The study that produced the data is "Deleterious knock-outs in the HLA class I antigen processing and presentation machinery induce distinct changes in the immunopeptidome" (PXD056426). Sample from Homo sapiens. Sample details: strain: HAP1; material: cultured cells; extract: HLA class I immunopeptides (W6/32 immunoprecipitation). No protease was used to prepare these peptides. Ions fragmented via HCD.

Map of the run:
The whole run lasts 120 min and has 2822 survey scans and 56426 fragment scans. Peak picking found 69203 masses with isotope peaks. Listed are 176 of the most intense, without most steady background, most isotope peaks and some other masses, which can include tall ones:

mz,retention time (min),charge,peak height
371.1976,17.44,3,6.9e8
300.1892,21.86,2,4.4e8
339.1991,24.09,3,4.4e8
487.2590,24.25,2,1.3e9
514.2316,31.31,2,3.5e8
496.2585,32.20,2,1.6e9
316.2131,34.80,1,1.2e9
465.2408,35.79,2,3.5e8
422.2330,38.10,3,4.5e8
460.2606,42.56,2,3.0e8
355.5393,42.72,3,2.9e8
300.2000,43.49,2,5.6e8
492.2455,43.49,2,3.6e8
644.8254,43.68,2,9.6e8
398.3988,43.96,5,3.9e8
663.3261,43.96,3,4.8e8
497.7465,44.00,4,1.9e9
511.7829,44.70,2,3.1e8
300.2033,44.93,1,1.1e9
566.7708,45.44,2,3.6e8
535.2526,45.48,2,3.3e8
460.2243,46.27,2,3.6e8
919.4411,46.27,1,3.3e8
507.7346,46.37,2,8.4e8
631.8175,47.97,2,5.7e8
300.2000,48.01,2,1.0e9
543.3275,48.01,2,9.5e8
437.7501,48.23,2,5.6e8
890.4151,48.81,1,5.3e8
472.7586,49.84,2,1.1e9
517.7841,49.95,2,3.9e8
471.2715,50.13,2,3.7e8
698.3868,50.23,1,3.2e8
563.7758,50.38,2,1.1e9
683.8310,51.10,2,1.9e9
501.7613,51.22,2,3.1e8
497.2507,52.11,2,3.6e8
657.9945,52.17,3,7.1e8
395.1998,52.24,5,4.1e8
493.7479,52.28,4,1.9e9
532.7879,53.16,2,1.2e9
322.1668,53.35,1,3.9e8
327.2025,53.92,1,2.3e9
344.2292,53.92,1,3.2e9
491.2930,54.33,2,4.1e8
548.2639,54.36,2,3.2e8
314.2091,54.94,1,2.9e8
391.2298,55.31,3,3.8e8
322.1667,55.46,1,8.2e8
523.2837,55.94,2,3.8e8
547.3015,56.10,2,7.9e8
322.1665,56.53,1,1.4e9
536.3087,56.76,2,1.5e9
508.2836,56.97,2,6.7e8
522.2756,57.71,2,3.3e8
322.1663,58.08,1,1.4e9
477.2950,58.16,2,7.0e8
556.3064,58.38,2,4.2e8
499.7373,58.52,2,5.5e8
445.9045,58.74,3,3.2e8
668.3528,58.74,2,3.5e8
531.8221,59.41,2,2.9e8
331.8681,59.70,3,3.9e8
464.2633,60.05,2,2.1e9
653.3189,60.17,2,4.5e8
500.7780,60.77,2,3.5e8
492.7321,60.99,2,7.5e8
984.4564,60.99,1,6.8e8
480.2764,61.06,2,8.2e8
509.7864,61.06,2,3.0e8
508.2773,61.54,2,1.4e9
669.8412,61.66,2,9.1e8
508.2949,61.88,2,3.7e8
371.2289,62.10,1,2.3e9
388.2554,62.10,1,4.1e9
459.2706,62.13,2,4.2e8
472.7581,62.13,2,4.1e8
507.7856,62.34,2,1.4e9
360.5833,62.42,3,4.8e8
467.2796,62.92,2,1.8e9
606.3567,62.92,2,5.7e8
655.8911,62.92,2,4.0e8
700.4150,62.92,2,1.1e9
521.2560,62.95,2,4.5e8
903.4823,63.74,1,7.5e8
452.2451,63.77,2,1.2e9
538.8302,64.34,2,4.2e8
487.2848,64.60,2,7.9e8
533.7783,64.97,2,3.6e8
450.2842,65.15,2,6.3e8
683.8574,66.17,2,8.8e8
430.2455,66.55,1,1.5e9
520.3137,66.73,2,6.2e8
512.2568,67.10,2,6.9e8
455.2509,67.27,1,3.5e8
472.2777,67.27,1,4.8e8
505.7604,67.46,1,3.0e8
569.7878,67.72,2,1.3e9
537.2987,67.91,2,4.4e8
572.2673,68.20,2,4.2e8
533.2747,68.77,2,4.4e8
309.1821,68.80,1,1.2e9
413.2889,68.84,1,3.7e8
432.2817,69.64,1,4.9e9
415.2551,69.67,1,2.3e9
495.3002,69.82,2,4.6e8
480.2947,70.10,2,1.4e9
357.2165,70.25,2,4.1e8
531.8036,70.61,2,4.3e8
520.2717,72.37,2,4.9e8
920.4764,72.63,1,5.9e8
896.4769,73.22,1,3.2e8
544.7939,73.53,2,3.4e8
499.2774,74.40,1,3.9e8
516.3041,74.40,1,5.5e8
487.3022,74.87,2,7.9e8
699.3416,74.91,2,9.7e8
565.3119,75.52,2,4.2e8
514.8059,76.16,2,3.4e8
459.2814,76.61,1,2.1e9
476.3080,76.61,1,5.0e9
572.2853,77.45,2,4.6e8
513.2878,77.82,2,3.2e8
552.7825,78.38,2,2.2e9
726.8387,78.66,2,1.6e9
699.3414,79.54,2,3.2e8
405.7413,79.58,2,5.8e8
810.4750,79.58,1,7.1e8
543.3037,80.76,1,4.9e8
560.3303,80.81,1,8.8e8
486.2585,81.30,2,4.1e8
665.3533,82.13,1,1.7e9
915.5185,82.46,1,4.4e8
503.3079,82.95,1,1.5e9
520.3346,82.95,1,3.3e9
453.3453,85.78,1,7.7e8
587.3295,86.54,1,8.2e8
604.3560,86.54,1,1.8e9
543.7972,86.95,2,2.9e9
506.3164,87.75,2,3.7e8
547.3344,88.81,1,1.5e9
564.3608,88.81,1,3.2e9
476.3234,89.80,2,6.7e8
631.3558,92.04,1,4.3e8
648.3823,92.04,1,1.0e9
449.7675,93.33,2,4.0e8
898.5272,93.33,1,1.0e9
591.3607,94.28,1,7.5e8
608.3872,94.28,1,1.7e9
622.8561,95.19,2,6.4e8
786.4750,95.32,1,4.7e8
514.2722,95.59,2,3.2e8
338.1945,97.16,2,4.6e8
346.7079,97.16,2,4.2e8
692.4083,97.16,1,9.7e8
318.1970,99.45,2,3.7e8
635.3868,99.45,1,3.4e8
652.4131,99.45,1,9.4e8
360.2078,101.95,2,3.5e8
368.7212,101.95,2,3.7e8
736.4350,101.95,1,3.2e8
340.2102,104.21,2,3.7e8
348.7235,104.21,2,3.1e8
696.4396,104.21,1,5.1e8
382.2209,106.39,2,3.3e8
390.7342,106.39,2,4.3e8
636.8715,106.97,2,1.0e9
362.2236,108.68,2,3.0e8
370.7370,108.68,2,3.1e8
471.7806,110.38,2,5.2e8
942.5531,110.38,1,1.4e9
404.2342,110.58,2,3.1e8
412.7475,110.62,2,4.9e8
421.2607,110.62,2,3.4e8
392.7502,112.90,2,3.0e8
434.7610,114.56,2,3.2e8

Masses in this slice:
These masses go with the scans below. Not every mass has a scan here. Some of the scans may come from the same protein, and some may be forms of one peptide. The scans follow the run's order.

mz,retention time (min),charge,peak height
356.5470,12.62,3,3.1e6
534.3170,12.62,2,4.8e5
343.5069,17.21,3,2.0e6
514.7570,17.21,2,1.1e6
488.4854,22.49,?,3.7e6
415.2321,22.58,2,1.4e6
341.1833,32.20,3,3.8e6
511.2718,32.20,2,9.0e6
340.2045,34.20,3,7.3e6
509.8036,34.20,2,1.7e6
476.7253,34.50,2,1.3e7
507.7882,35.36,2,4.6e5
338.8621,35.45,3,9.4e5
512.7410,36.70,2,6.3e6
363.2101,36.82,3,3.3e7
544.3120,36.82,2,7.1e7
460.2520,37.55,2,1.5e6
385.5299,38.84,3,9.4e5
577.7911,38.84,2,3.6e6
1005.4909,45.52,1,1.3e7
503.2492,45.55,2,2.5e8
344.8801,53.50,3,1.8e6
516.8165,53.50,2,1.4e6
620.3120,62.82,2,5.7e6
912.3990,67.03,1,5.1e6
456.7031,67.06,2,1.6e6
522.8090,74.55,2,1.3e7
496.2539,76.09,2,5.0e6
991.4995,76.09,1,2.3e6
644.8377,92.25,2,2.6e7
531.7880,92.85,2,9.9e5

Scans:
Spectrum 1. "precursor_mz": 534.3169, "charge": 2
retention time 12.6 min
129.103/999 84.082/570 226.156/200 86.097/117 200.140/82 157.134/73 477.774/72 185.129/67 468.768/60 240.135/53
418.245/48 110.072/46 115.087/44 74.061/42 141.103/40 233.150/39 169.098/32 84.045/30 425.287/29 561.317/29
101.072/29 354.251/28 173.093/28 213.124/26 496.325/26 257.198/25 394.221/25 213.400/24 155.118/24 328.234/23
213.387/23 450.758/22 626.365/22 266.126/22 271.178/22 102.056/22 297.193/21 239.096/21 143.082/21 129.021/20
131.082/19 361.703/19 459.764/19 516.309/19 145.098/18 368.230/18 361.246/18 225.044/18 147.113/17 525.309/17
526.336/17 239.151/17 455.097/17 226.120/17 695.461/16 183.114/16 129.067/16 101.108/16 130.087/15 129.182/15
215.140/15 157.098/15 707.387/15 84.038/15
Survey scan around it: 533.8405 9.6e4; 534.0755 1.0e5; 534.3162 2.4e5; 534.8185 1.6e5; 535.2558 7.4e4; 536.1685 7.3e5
Candidate: LAEKHQKTL - 0.99
Source protein: Signal transducer and activator of transcription 5A (STAT5A, P42229) (or a close relative)
Fragment annotation:
74.061 → imm. T
84.045 → imm. E-H2O
84.082 → imm. K-NH3
86.097 → imm. L/I
101.072 → imm. Q
101.108 → imm. K
102.056 → imm. E
110.072 → imm. H
157.134 → a2
185.129 → b2
213.124 → b4-NH3^2
215.140 → y2-H2O
233.150 → y2
361.246 → y3
418.245 → b7^2
459.764 → b8-H2O^2
468.768 → b8^2
477.774 → y8^2
525.309 → precursor-H2O^2
561.317 → b5-H2O
626.365 → y5
707.387 → b6

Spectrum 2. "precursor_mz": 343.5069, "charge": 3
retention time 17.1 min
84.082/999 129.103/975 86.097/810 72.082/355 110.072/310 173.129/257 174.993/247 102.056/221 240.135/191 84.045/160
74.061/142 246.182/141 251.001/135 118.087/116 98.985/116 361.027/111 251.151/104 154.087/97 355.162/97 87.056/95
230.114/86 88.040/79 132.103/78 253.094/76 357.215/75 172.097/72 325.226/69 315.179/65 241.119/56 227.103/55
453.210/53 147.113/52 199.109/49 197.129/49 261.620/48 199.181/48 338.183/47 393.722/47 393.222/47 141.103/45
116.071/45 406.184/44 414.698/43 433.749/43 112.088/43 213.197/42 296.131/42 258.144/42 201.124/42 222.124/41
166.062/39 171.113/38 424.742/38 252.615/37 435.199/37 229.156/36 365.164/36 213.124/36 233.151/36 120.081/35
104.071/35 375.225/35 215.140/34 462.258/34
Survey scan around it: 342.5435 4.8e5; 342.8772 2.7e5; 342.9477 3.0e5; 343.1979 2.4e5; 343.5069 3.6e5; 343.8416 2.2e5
Candidate: SLHDNSEKV - 0.99
Source protein: Condensin-2 complex subunit G2 (NCAPG2, Q86XI2)
Fragment annotation:
72.082 → imm. V
84.045 → imm. E-H2O
84.082 → imm. K-NH3
86.097 → imm. L/I
87.056 → imm. N
88.040 → imm. D
102.056 → imm. E
110.072 → imm. H
118.087 → y1
173.129 → a2
201.124 → b2
229.156 → y2-NH3
246.182 → y2
338.183 → b3
357.215 → y3-H2O
375.225 → y3
406.184 → y7-NH3^2
414.698 → y7^2
435.199 → b4-H2O
453.210 → b4
462.258 → y4

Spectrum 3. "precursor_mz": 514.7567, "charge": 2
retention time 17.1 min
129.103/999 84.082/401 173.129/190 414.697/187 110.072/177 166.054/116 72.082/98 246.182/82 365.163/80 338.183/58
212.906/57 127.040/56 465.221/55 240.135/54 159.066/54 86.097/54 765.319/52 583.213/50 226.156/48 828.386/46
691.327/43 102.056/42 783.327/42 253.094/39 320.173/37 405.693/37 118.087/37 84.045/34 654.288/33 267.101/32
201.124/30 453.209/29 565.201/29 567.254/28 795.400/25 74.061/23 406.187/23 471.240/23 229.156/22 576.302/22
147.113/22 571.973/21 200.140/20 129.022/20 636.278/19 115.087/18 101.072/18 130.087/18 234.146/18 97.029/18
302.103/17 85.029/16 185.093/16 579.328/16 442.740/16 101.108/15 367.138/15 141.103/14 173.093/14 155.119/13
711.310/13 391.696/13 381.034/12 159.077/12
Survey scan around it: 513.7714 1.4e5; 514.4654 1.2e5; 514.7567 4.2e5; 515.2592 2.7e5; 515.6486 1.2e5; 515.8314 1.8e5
Same neutral mass as scan 2, at another charge and at about the same time. Shared peaks include that scan's b2, b3, b4, y1, y2 and y7^2.
Candidate: SLHDNSEKV - 0.99
Source protein: Condensin-2 complex subunit G2 (NCAPG2, Q86XI2)
Fragment annotation:
72.082 → imm. V
84.045 → imm. E-H2O
84.082 → imm. K-NH3
86.097 → imm. L/I
101.108 → imm. K
102.056 → imm. E
110.072 → imm. H
118.087 → y1
173.129 → a2
201.124 → b2
229.156 → y2-NH3
246.182 → y2
320.173 → b3-H2O
338.183 → b3
367.138 → internal-HDN
405.693 → y7-H2O^2
406.187 → y7-NH3^2
414.697 → y7^2
453.209 → b4
471.240 → y8^2
567.254 → b5
576.302 → y5
636.278 → b6-H2O
654.288 → b6
691.327 → y6
765.319 → b7-H2O
783.327 → b7
828.386 → y7

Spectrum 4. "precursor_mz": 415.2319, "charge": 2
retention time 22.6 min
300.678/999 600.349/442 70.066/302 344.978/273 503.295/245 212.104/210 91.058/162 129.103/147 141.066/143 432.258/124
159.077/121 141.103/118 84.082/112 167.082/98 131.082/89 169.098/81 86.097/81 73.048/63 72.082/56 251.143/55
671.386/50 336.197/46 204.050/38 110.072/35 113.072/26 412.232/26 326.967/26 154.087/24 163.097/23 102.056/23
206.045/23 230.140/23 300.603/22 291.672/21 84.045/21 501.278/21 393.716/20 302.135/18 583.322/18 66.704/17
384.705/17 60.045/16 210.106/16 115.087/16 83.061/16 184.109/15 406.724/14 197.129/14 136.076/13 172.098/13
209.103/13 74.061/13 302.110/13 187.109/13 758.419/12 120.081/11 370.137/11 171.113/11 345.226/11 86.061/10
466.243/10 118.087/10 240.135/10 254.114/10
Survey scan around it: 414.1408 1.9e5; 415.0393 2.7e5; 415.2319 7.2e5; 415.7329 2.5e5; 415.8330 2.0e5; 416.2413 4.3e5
Candidate: ASAPASRAV - 0.99
Source protein: AT-rich interactive domain-containing protein 2 (ARID2, Q68CP9)
Fragment annotation:
60.045 → imm. S
70.066 → imm. P
72.082 → imm. V
118.087 → y1
131.082 → a2
141.066 → b2-H2O
141.103 → internal-AP-CO
159.077 → b2
169.098 → internal-AP
171.113 → y2-H2O
212.104 → b3-H2O
240.135 → internal-APA
291.672 → y6-H2O^2
300.678 → y6^2
336.197 → y7^2
345.226 → y3
412.232 → internal-PASR
432.258 → y4
503.295 → y5
583.322 → y6-NH3
600.349 → y6
671.386 → y7
758.419 → y8

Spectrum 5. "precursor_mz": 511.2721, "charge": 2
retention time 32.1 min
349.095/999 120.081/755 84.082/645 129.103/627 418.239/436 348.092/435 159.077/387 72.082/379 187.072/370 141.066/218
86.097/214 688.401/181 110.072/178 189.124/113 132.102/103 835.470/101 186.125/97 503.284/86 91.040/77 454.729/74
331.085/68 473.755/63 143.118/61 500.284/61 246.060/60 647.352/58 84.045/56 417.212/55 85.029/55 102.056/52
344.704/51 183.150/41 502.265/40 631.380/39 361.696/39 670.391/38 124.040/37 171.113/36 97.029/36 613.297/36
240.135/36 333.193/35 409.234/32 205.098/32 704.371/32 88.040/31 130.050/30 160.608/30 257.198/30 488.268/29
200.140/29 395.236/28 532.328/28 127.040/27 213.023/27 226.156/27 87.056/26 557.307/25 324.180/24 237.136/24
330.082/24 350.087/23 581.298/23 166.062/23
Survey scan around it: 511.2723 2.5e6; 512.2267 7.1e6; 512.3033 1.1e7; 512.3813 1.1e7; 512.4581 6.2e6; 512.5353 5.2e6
Candidate: GEFGKKADGL - 0.99
Source protein: ER membrane protein complex subunit 1 (EMC1, Q8N766)
Fragment annotation:
84.045 → imm. E-H2O
84.082 → imm. K-NH3
86.097 → imm. L/I
88.040 → imm. D
102.056 → imm. E
120.081 → imm. F
132.102 → y1
159.077 → a2
171.113 → y2-H2O
187.072 → b2
189.124 → y2
324.180 → b6^2
333.193 → internal-FGK
344.704 → y7^2
409.234 → y8-H2O^2
417.212 → b8^2
418.239 → y8^2
473.755 → y9-H2O^2
502.265 → precursor-H2O^2
503.284 → y5
631.380 → y6
647.352 → b6
670.391 → y7-H2O
688.401 → y7
835.470 → y8

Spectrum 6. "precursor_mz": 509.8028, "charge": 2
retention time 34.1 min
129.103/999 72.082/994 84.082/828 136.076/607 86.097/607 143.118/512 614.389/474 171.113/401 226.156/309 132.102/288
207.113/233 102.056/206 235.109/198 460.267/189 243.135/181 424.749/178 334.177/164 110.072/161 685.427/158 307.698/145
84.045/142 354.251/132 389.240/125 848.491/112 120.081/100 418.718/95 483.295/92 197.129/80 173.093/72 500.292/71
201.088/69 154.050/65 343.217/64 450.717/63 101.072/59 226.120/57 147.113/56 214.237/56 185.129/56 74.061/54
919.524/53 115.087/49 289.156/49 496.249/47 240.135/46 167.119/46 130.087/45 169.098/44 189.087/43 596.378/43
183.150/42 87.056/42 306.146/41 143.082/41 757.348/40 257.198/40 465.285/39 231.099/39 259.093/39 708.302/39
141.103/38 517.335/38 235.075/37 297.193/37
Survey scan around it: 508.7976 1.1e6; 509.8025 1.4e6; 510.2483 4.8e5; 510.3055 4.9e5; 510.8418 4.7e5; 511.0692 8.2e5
Candidate: VAYAPKKEL - 0.99
Source protein: DNA repair protein RAD51 homolog 1 (RAD51, Q06609)
Fragment annotation:
72.082 → imm. V
84.045 → imm. E-H2O
84.082 → imm. K-NH3
86.097 → imm. L/I
102.056 → imm. E
132.102 → y1
136.076 → imm. Y
141.103 → internal-AP-CO
143.118 → a2
169.098 → internal-AP
171.113 → b2
207.113 → internal-AY-CO
226.156 → internal-PK
235.109 → internal-AY
243.135 → y2-H2O
257.198 → internal-KK
297.193 → internal-APK
306.146 → internal-AYA
307.698 → y5^2
334.177 → b3
343.217 → y6^2
354.251 → internal-PKK
389.240 → y3
424.749 → y7^2
460.267 → y8^2
483.295 → internal-PKKE
517.335 → y4
596.378 → y5-H2O
614.389 → y5
685.427 → y6
848.491 → y7
919.524 → y8

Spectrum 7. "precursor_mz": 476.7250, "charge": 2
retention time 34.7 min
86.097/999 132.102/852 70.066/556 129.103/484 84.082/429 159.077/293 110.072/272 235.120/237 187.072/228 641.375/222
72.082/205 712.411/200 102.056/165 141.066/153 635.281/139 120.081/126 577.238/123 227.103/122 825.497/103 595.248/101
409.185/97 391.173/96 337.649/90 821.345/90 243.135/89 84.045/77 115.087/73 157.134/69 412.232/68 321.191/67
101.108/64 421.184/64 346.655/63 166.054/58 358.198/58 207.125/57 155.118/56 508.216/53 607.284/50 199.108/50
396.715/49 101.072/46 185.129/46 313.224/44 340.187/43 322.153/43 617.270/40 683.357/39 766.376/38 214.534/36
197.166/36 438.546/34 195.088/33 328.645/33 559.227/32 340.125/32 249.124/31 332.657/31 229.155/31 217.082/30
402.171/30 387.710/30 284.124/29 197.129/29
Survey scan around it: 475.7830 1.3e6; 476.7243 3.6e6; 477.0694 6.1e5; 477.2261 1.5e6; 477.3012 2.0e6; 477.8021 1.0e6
Candidate: GEPHSSPEL - 0.99
Source protein: Zinc finger and BTB domain-containing protein 40 (ZBTB40, Q9NUA8)
Fragment annotation:
70.066 → imm. P
84.045 → imm. E-H2O
86.097 → imm. L/I
102.056 → imm. E
110.072 → imm. H
132.102 → y1
159.077 → a2
187.072 → b2
199.108 → internal-EP-CO
207.125 → internal-PH-CO
227.103 → internal-EP
235.120 → internal-PH
243.135 → y2-H2O
284.124 → b3
322.153 → internal-PHS
337.649 → b7-H2O^2
340.187 → y3-H2O
346.655 → b7^2
358.198 → y3
402.171 → b8-H2O^2
409.185 → internal-PHSS
421.184 → b4
508.216 → b5
577.238 → b6-H2O
595.248 → b6
635.281 → internal-PHSSPE
766.376 → y7
821.345 → b8

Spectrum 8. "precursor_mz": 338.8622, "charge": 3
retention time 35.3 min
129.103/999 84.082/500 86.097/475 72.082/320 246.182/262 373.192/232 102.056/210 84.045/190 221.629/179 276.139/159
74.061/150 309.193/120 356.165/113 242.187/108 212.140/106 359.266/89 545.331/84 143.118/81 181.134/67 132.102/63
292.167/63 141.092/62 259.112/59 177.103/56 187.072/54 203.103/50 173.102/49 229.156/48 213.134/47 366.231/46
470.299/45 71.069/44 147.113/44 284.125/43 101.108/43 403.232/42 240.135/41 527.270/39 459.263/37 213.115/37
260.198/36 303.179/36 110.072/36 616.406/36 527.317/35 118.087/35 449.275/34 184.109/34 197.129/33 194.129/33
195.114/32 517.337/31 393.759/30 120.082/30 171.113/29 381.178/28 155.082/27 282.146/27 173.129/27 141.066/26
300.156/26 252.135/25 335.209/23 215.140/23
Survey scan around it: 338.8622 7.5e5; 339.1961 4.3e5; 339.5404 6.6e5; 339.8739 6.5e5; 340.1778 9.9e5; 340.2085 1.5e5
Candidate: KM(ox)PPGEIKV - 0.99
Source protein: NADH dehydrogenase [ubiquinone] iron-sulfur protein 2, mitochondrial (NDUFS2, O75306)
Fragment annotation:
72.082 → imm. V
84.045 → imm. E-H2O
84.082 → imm. K-NH3
86.097 → imm. L/I
101.108 → a1
102.056 → imm. E
118.087 → y1
212.140 → b2-CH4SO
229.156 → y2-NH3
246.182 → y2
252.135 → internal-PPG
259.112 → b2-NH3
276.139 → b2
282.146 → internal-GEI-H2O
284.125 → internal-PGE
300.156 → internal-GEI
309.193 → b3-CH4SO
356.165 → b3-NH3
359.266 → y3
373.192 → b3
381.178 → internal-PPGE
470.299 → y4-H2O
527.270 → b5
527.317 → y5-H2O
545.331 → y5

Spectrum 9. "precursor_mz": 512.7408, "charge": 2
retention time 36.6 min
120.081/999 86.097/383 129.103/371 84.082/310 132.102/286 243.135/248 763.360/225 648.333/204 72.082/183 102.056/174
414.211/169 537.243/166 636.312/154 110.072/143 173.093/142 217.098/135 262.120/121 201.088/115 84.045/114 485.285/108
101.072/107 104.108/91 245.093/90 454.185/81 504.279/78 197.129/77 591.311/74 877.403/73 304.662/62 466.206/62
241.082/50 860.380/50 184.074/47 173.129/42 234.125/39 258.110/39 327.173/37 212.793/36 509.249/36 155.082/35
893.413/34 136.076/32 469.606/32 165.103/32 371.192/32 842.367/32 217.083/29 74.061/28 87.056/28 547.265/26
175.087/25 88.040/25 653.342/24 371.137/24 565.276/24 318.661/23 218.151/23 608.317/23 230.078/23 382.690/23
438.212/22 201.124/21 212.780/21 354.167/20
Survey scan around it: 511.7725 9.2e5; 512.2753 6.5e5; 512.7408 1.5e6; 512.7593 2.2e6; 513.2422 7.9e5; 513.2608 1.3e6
Candidate: FNDGSSREL - 0.99
Source protein: Tumor susceptibility gene 101 protein (TSG101, Q99816)
Fragment annotation:
84.045 → imm. E-H2O
86.097 → imm. L/I
87.056 → imm. N
88.040 → imm. D
102.056 → imm. E
120.081 → imm. F
132.102 → y1
230.078 → internal-ND
234.125 → a2
243.135 → y2-H2O
245.093 → b2-NH3
262.120 → b2
504.279 → y4
591.311 → y5
648.333 → y6
763.360 → y7
860.380 → y8-NH3
877.403 → y8

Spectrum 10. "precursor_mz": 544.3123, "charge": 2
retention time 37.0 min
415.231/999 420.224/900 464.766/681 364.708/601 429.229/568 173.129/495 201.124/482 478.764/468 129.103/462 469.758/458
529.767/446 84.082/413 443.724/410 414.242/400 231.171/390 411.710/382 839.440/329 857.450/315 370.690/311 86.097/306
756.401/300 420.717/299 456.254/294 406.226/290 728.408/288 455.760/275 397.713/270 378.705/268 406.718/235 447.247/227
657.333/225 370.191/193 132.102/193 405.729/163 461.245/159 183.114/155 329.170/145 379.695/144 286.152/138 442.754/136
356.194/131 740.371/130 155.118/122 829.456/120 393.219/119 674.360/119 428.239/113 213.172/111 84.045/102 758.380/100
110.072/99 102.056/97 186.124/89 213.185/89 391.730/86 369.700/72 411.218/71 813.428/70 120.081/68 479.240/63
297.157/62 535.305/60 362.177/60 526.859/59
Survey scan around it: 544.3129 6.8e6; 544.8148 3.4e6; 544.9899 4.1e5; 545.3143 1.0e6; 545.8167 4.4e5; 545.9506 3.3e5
Candidate: REKENVTVL - 0.99
Source protein: Condensin-2 complex subunit G2 (NCAPG2, Q86XI2)
Fragment annotation:
84.045 → imm. E-H2O
84.082 → imm. K-NH3
86.097 → imm. L/I
102.056 → imm. E
132.102 → y1
231.171 → y2
286.152 → b2
329.170 → b5^2
369.700 → b6-H2O^2
370.191 → b6-NH3^2
378.705 → b6^2
420.224 → b7-H2O^2
420.717 → b7-NH3^2
429.229 → b7^2
469.758 → b8-H2O^2
478.764 → b8^2
535.305 → precursor-H2O^2
657.333 → b5
728.408 → a6
756.401 → b6
829.456 → a7
839.440 → b7-H2O
857.450 → b7

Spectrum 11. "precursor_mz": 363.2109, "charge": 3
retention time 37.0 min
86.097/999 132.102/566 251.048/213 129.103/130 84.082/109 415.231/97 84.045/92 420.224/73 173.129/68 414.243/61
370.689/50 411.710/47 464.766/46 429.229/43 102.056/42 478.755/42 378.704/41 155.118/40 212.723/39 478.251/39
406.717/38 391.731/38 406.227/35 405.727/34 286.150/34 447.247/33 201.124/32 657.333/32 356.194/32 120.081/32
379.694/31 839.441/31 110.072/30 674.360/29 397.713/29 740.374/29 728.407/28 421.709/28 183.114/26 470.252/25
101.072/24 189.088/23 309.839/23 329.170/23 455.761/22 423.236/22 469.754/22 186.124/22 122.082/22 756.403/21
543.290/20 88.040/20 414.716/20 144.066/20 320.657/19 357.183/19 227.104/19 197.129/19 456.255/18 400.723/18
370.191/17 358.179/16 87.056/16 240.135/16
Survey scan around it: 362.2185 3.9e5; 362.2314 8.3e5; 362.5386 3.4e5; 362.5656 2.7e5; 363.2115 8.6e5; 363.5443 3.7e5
Same neutral mass as scan 10, in a different charge state and at about the same time. The peaks in common include scan 10's b2, b5, b5^2, b6, b6^2, b7^2 and y1.
Candidate: REKENVTVL - 0.99
Source protein: Condensin-2 complex subunit G2 (NCAPG2, Q86XI2)
Fragment annotation:
84.045 → imm. E-H2O
84.082 → imm. K-NH3
86.097 → imm. L/I
87.056 → imm. N
102.056 → imm. E
132.102 → y1
173.129 → internal-VT-CO
183.114 → internal-VT-H2O
201.124 → internal-VT
286.150 → b2
320.657 → b5-NH3^2
329.170 → b5^2
370.191 → b6-NH3^2
378.704 → b6^2
414.243 → b3
420.224 → b7-H2O^2
429.229 → b7^2
469.754 → b8-H2O^2
470.252 → b8-NH3^2
543.290 → b4
657.333 → b5
728.407 → a6
756.403 → b6
839.441 → b7-H2O

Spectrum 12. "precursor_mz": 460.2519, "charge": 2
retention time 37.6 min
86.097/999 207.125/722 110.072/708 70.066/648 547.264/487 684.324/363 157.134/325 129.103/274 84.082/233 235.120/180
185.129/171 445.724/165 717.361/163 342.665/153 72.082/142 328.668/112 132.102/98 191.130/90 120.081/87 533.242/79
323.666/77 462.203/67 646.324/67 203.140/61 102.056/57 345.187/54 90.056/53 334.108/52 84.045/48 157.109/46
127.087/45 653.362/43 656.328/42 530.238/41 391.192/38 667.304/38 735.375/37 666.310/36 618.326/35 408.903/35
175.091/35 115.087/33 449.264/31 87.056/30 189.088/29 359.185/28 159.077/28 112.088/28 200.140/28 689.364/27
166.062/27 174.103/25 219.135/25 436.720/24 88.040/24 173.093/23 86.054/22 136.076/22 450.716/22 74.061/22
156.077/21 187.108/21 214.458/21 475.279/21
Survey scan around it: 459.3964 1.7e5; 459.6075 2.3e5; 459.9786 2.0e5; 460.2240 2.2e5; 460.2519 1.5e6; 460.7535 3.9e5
Candidate: no confident match

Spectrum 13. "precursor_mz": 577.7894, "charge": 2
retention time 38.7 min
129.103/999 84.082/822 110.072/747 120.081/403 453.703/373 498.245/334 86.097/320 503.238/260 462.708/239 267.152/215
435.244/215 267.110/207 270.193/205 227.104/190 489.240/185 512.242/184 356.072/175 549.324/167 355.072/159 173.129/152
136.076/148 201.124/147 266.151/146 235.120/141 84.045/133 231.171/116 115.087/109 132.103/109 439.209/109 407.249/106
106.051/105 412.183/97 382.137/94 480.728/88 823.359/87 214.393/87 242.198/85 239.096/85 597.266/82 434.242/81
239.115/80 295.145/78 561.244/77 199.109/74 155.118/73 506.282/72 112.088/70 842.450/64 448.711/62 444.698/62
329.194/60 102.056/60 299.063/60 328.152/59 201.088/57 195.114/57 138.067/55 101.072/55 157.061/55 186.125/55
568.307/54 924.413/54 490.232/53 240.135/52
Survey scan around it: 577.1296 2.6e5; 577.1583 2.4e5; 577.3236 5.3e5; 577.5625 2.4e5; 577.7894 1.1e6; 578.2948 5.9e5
Candidate: HEDKSPETVL - 0.99
Source protein: Ubiquitin carboxyl-terminal hydrolase 25 (USP25, Q9UHP3)
Fragment annotation:
84.045 → imm. E-H2O
84.082 → imm. K-NH3
86.097 → imm. L/I
102.056 → imm. E
110.072 → imm. H
132.103 → y1
231.171 → y2
239.115 → a2
267.110 → b2
328.152 → internal-PET
382.137 → b3
412.183 → b7^2
453.703 → b8-H2O^2
462.708 → b8^2
503.238 → b9-H2O^2
512.242 → b9^2
597.266 → b5
823.359 → b7
924.413 → b8

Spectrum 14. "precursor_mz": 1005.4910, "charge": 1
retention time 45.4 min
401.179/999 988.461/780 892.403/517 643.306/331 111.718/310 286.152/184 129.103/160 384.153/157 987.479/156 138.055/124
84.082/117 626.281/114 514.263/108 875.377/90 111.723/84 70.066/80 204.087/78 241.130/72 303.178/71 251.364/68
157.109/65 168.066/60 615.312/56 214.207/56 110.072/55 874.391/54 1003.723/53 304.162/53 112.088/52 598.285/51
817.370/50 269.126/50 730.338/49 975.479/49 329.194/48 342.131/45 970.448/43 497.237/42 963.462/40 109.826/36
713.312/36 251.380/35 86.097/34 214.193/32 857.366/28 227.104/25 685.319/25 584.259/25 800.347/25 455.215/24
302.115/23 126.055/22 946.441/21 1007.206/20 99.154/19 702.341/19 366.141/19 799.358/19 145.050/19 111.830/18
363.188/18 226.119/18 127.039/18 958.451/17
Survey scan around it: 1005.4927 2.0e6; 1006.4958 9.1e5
Candidate: REDLESSGL - 0.99
Source protein: Jupiter microtubule associated homolog 1 (JPT1, Q9UK76)
Fragment annotation:
86.097 → imm. L/I
112.088 → imm. R-NH3
286.152 → b2
363.188 → y4
401.179 → b3
497.237 → b4-NH3
514.263 → b4
615.312 → a5
626.281 → b5-NH3
643.306 → b5
702.341 → a6
713.312 → b6-NH3
730.338 → b6
799.358 → b7-H2O
800.347 → b7-NH3
817.370 → b7
857.366 → b8-NH3
874.391 → b8
987.479 → precursor-H2O
988.461 → precursor-NH3

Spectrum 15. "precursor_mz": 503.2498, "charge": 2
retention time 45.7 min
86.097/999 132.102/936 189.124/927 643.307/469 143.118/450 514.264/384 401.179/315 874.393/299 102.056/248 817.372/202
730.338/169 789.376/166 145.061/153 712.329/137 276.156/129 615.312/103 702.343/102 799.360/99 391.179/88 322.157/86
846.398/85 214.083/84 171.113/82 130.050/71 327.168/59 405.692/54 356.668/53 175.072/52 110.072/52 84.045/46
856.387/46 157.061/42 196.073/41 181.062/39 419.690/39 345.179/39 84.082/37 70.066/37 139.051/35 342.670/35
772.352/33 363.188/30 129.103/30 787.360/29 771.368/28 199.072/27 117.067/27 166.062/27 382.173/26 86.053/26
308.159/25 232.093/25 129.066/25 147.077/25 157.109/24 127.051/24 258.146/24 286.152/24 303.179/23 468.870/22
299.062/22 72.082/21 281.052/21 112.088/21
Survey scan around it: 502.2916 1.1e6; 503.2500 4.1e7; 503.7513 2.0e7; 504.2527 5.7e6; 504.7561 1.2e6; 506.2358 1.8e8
Same neutral mass as scan 14, in a different charge state and at about the same time. Recurring here: scan 14's b2, b3, b4, b5, b6, b7, b8 and y4.
Candidate: REDLESSGL - 0.99
Source protein: Jupiter microtubule associated homolog 1 (JPT1, Q9UK76)
Fragment annotation:
84.045 → imm. E-H2O
86.097 → imm. L/I
102.056 → imm. E
112.088 → imm. R-NH3
117.067 → internal-SG-CO
127.051 → internal-SG-H2O
132.102 → y1
145.061 → internal-SG
147.077 → internal-SS-CO
157.061 → internal-SS-H2O
171.113 → y2-H2O
175.072 → internal-SS
189.124 → y2
214.083 → internal-SSG-H2O
232.093 → internal-SSG
258.146 → y3-H2O
276.156 → y3
286.152 → b2
322.157 → b5^2
345.179 → y4-H2O
356.668 → b6-H2O^2
363.188 → y4
401.179 → b3
514.264 → b4
615.312 → a5
643.307 → b5
702.343 → a6
712.329 → b6-H2O
730.338 → b6
789.376 → a7
799.360 → b7-H2O
817.372 → b7
846.398 → a8
856.387 → b8-H2O
874.393 → b8

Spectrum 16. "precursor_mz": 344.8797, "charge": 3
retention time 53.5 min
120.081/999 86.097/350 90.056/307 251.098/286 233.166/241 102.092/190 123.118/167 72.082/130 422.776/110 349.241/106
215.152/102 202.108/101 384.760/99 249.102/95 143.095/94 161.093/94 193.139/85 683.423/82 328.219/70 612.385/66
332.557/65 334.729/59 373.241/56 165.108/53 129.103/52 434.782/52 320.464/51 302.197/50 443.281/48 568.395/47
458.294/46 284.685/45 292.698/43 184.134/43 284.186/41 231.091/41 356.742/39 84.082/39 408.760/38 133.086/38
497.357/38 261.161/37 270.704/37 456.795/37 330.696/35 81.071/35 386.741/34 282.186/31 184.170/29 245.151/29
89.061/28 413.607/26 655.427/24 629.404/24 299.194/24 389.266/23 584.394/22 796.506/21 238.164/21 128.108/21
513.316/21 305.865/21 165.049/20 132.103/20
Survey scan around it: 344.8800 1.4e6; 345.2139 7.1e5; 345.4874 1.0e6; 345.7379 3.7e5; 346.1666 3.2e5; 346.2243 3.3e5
Candidate: FLDKRIVAA - 0.98
Source protein: Sterol regulatory element-binding protein cleavage-activating protein (SCAP, Q12770)
Fragment annotation:
72.082 → imm. V
84.082 → imm. K-NH3
86.097 → imm. L/I
90.056 → y1
120.081 → imm. F
161.093 → y2
233.166 → a2
261.161 → b2
330.696 → b5^2
386.741 → y7^2
443.281 → y8^2
497.357 → internal-KRIV
513.316 → internal-LDKR

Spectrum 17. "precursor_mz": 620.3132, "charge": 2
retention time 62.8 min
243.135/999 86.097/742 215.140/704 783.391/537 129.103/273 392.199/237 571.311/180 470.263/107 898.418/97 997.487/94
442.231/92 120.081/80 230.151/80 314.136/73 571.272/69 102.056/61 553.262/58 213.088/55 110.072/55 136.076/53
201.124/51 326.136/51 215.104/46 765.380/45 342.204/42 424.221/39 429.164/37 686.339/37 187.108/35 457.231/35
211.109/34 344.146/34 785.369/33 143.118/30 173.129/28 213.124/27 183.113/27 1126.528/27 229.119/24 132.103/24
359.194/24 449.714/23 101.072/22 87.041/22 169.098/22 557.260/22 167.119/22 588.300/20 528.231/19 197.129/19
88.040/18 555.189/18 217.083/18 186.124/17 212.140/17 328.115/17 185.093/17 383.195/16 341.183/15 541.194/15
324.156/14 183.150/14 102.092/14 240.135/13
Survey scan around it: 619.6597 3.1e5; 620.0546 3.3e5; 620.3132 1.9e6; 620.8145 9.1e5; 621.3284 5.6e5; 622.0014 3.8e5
Candidate: unassigned

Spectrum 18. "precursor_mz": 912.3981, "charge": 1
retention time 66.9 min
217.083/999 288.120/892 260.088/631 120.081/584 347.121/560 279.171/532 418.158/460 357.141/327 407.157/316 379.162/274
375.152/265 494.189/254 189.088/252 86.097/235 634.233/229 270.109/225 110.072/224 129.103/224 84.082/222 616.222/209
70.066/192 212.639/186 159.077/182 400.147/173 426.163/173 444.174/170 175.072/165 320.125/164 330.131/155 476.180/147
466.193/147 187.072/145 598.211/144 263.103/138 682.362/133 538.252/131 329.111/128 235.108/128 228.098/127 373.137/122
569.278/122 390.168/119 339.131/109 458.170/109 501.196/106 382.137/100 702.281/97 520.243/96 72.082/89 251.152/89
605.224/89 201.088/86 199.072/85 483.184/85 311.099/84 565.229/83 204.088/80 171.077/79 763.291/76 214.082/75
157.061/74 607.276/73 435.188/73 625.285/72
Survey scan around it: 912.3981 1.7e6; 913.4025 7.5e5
Candidate: SEASSGDFL - 0.99
Source protein: Jupiter microtubule associated homolog 1 (JPT1, Q9UK76)
Fragment annotation:
86.097 → imm. L/I
120.081 → imm. F
157.061 → internal-SS-H2O
159.077 → internal-AS
175.072 → internal-SS
189.088 → a2
201.088 → internal-EA
217.083 → b2
235.108 → internal-DF-CO
260.088 → internal-SGD
263.103 → internal-DF
279.171 → y2
288.120 → b3
320.125 → internal-GDF
347.121 → internal-SSGD
357.141 → b4-H2O
375.152 → b4
407.157 → internal-SGDF
444.174 → b5-H2O
501.196 → b6-H2O
520.243 → y5-H2O
538.252 → y5
607.276 → y6-H2O
616.222 → b7-H2O
625.285 → y6
634.233 → b7
763.291 → b8-H2O

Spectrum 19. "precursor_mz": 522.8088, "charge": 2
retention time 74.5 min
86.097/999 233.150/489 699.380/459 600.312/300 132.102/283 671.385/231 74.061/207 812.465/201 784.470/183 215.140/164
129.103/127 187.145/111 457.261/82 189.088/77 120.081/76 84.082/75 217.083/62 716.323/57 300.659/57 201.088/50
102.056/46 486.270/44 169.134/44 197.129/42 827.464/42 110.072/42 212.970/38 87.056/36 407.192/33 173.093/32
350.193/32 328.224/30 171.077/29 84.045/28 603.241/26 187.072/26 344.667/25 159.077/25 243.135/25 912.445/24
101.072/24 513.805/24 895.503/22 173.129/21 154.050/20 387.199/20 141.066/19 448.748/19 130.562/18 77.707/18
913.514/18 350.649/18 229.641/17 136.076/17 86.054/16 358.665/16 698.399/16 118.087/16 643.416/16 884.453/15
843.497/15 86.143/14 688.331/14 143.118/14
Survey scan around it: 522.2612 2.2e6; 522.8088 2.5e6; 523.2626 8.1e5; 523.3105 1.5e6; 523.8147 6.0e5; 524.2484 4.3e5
Candidate: RETVNVITL - 0.99
Source protein: Tumor susceptibility gene 101 protein (TSG101, Q99816)
Fragment annotation:
74.061 → imm. T
84.045 → imm. E-H2O
86.097 → imm. L/I
87.056 → imm. N
102.056 → imm. E
132.102 → y1
215.140 → y2-H2O
233.150 → y2
300.659 → b5^2
328.224 → y3-H2O
350.193 → b6^2
387.199 → b3
448.748 → b8-NH3^2
457.261 → b8^2
486.270 → b4
513.805 → precursor-H2O^2
600.312 → b5
671.385 → a6
699.380 → b6
784.470 → a7
812.465 → b7
895.503 → b8-H2O
913.514 → b8

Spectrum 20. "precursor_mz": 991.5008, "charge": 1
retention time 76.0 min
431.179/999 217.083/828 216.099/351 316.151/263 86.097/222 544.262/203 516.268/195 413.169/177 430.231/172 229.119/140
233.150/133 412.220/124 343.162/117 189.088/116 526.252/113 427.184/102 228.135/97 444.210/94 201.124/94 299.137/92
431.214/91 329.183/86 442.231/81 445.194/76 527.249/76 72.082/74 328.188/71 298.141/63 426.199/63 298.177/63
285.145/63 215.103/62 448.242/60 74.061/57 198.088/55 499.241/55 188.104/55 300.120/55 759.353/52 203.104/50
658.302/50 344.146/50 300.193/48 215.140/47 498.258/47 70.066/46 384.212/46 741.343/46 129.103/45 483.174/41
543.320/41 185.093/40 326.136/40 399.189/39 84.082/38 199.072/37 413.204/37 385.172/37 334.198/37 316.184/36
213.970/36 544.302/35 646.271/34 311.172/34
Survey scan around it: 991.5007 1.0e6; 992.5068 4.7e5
Candidate: SEVDINTTL - 0.99
Source protein: Exportin-4 (XPO4, Q9C0E2)
Fragment annotation:
72.082 → imm. V
74.061 → imm. T
86.097 → imm. L/I
185.093 → internal-TT-H2O
188.104 → internal-NT-CO
189.088 → a2
198.088 → internal-NT-H2O
201.124 → internal-EV-CO
203.104 → internal-TT
215.103 → internal-VD
215.140 → y2-H2O
216.099 → internal-NT
217.083 → b2
228.135 → internal-IN
229.119 → internal-EV
233.150 → y2
311.172 → internal-INT-H2O
316.151 → b3
326.136 → internal-EVD-H2O
328.188 → internal-VDI
329.183 → internal-INT
334.198 → y3
343.162 → internal-DIN
344.146 → internal-EVD
413.169 → b4-H2O
430.231 → y4-H2O
431.179 → b4
431.214 → y4-NH3
442.231 → internal-VDIN
444.210 → internal-DINT
448.242 → y4
516.268 → a5
526.252 → b5-H2O
543.320 → y5-H2O
544.262 → b5
544.302 → y5-NH3
658.302 → b6
741.343 → b7-H2O
759.353 → b7

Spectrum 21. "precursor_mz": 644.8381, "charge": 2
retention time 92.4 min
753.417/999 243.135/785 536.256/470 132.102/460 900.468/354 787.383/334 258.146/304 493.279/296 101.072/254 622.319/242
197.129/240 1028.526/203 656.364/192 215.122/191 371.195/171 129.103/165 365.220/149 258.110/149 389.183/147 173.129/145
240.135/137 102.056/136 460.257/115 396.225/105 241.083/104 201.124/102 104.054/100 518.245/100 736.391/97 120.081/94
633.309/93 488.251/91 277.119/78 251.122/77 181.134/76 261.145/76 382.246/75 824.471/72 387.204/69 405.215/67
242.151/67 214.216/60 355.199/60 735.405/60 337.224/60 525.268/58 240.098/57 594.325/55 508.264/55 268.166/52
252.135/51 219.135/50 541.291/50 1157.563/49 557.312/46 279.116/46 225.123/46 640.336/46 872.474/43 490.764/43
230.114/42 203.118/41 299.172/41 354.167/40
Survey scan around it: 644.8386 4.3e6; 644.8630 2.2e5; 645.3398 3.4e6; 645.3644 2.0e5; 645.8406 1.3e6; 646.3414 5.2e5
Candidate: KEFMPPGLQEL - 0.99
Source protein: Serine--tRNA ligase, cytoplasmic (SARS1, P49591)
Fragment annotation:
101.072 → imm. Q
102.056 → imm. E
104.054 → imm. M
120.081 → imm. F
132.102 → y1
230.114 → internal-QE-CO
240.098 → internal-QE-H2O
240.135 → b2-H2O
242.151 → internal-LQ
243.135 → y2-H2O
251.122 → internal-FM-CO
252.135 → internal-PPG
258.110 → internal-QE
258.146 → b2
261.145 → y2
268.166 → internal-PGL
277.119 → internal-EF
279.116 → internal-FM
299.172 → internal-GLQ
365.220 → internal-PPGL
371.195 → y3-H2O
387.204 → b3-H2O
396.225 → internal-PGLQ
405.215 → b3
493.279 → internal-PPGLQ
508.264 → a4
518.245 → b4-H2O
525.268 → internal-PGLQE
536.256 → b4
622.319 → internal-PPGLQE
633.309 → b5
656.364 → y6
735.405 → y7-H2O
736.391 → y7-NH3
753.417 → y7
787.383 → b7
872.474 → a8
900.468 → b8
1028.526 → b9
1157.563 → b10

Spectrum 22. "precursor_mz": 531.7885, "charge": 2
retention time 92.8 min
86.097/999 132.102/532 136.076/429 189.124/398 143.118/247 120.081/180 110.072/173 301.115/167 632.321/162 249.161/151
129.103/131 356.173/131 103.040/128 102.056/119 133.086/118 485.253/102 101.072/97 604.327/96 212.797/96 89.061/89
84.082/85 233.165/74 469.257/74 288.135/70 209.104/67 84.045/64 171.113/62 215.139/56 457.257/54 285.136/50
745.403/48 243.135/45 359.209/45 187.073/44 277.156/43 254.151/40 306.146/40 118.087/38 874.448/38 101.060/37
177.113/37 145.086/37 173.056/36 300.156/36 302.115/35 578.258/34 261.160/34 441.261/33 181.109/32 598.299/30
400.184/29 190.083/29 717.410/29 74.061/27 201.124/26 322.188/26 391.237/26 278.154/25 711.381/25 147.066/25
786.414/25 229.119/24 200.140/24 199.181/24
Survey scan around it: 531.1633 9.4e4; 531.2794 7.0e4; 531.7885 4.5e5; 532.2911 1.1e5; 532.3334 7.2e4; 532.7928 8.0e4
Candidate: YLAHFIEGL - 0.95
Source protein: Exportin-4 (XPO4, Q9C0E2)
Fragment annotation:
84.045 → imm. E-H2O
86.097 → imm. L/I
102.056 → imm. E
110.072 → imm. H
120.081 → imm. F
132.102 → y1
136.076 → imm. Y
171.113 → y2-H2O
181.109 → internal-AH-CO
187.073 → internal-EG
189.124 → y2
209.104 → internal-AH
215.139 → internal-IE-CO
233.165 → internal-FI-CO
243.135 → internal-IE
249.161 → a2
261.160 → internal-FI
277.156 → b2
285.136 → internal-HF
300.156 → y3-H2O
322.188 → internal-LAH
356.173 → internal-AHF
457.257 → a4
469.257 → internal-LAHF
485.253 → b4
604.327 → a5
632.321 → b5
717.410 → a6
745.403 → b6
786.414 → y7
874.448 → b7

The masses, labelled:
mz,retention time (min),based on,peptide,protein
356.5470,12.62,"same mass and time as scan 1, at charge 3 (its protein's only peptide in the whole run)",LAEKHQKTL,STAT5A (or a close relative) (rests on one peptide)
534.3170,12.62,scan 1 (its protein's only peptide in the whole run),LAEKHQKTL,STAT5A (or a close relative) (rests on one peptide)
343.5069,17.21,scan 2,SLHDNSEKV,NCAPG2
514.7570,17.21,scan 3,SLHDNSEKV,NCAPG2
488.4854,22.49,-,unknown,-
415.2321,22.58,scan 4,ASAPASRAV,ARID2
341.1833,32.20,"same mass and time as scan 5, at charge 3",GEFGKKADGL,EMC1
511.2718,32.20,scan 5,GEFGKKADGL,EMC1
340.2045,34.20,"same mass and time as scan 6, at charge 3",VAYAPKKEL,RAD51
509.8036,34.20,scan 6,VAYAPKKEL,RAD51
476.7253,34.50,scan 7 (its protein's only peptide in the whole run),GEPHSSPEL,ZBTB40 (rests on one peptide)
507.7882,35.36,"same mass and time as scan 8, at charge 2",KM(ox)PPGEIKV,NDUFS2
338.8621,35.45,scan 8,KM(ox)PPGEIKV,NDUFS2
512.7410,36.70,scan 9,FNDGSSREL,TSG101
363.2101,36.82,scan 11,REKENVTVL,NCAPG2
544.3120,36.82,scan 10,REKENVTVL,NCAPG2
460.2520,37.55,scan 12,unknown,-
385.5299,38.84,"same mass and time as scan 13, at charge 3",HEDKSPETVL,USP25
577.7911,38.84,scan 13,HEDKSPETVL,USP25
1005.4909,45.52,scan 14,REDLESSGL,JPT1
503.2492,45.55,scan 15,REDLESSGL,JPT1
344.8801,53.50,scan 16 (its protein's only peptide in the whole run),FLDKRIVAA,SCAP (rests on one peptide)
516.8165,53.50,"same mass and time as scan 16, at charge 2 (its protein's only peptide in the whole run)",FLDKRIVAA,SCAP (rests on one peptide)
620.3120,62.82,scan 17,unknown,-
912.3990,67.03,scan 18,SEASSGDFL,JPT1
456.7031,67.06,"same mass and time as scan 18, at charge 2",SEASSGDFL,JPT1
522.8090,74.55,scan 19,RETVNVITL,TSG101
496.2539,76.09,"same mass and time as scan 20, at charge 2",SEVDINTTL,XPO4
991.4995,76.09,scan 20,SEVDINTTL,XPO4
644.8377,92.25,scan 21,KEFMPPGLQEL,SARS1
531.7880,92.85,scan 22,YLAHFIEGL,XPO4

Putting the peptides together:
- Scans 2, 3, 10 and 11: 2 peptides of Condensin-2 complex subunit G2 (NCAPG2, Q86XI2). These scans cover residues 467-475 and 599-607 of its 1143 residues.
- Scans 9 and 19: 2 peptides of Tumor susceptibility gene 101 protein (TSG101, Q99816). These scans cover residues 23-31 and 44-52 of its 390 residues.
- Scans 14, 15 and 18: 2 peptides of Jupiter microtubule associated homolog 1 (JPT1, Q9UK76). These scans cover residues 74-82 and 88-96 of its 154 residues.
- Scans 20 and 22: 2 peptides of Exportin-4 (XPO4, Q9C0E2). These scans cover residues 319-327 and 574-582 of its 1151 residues.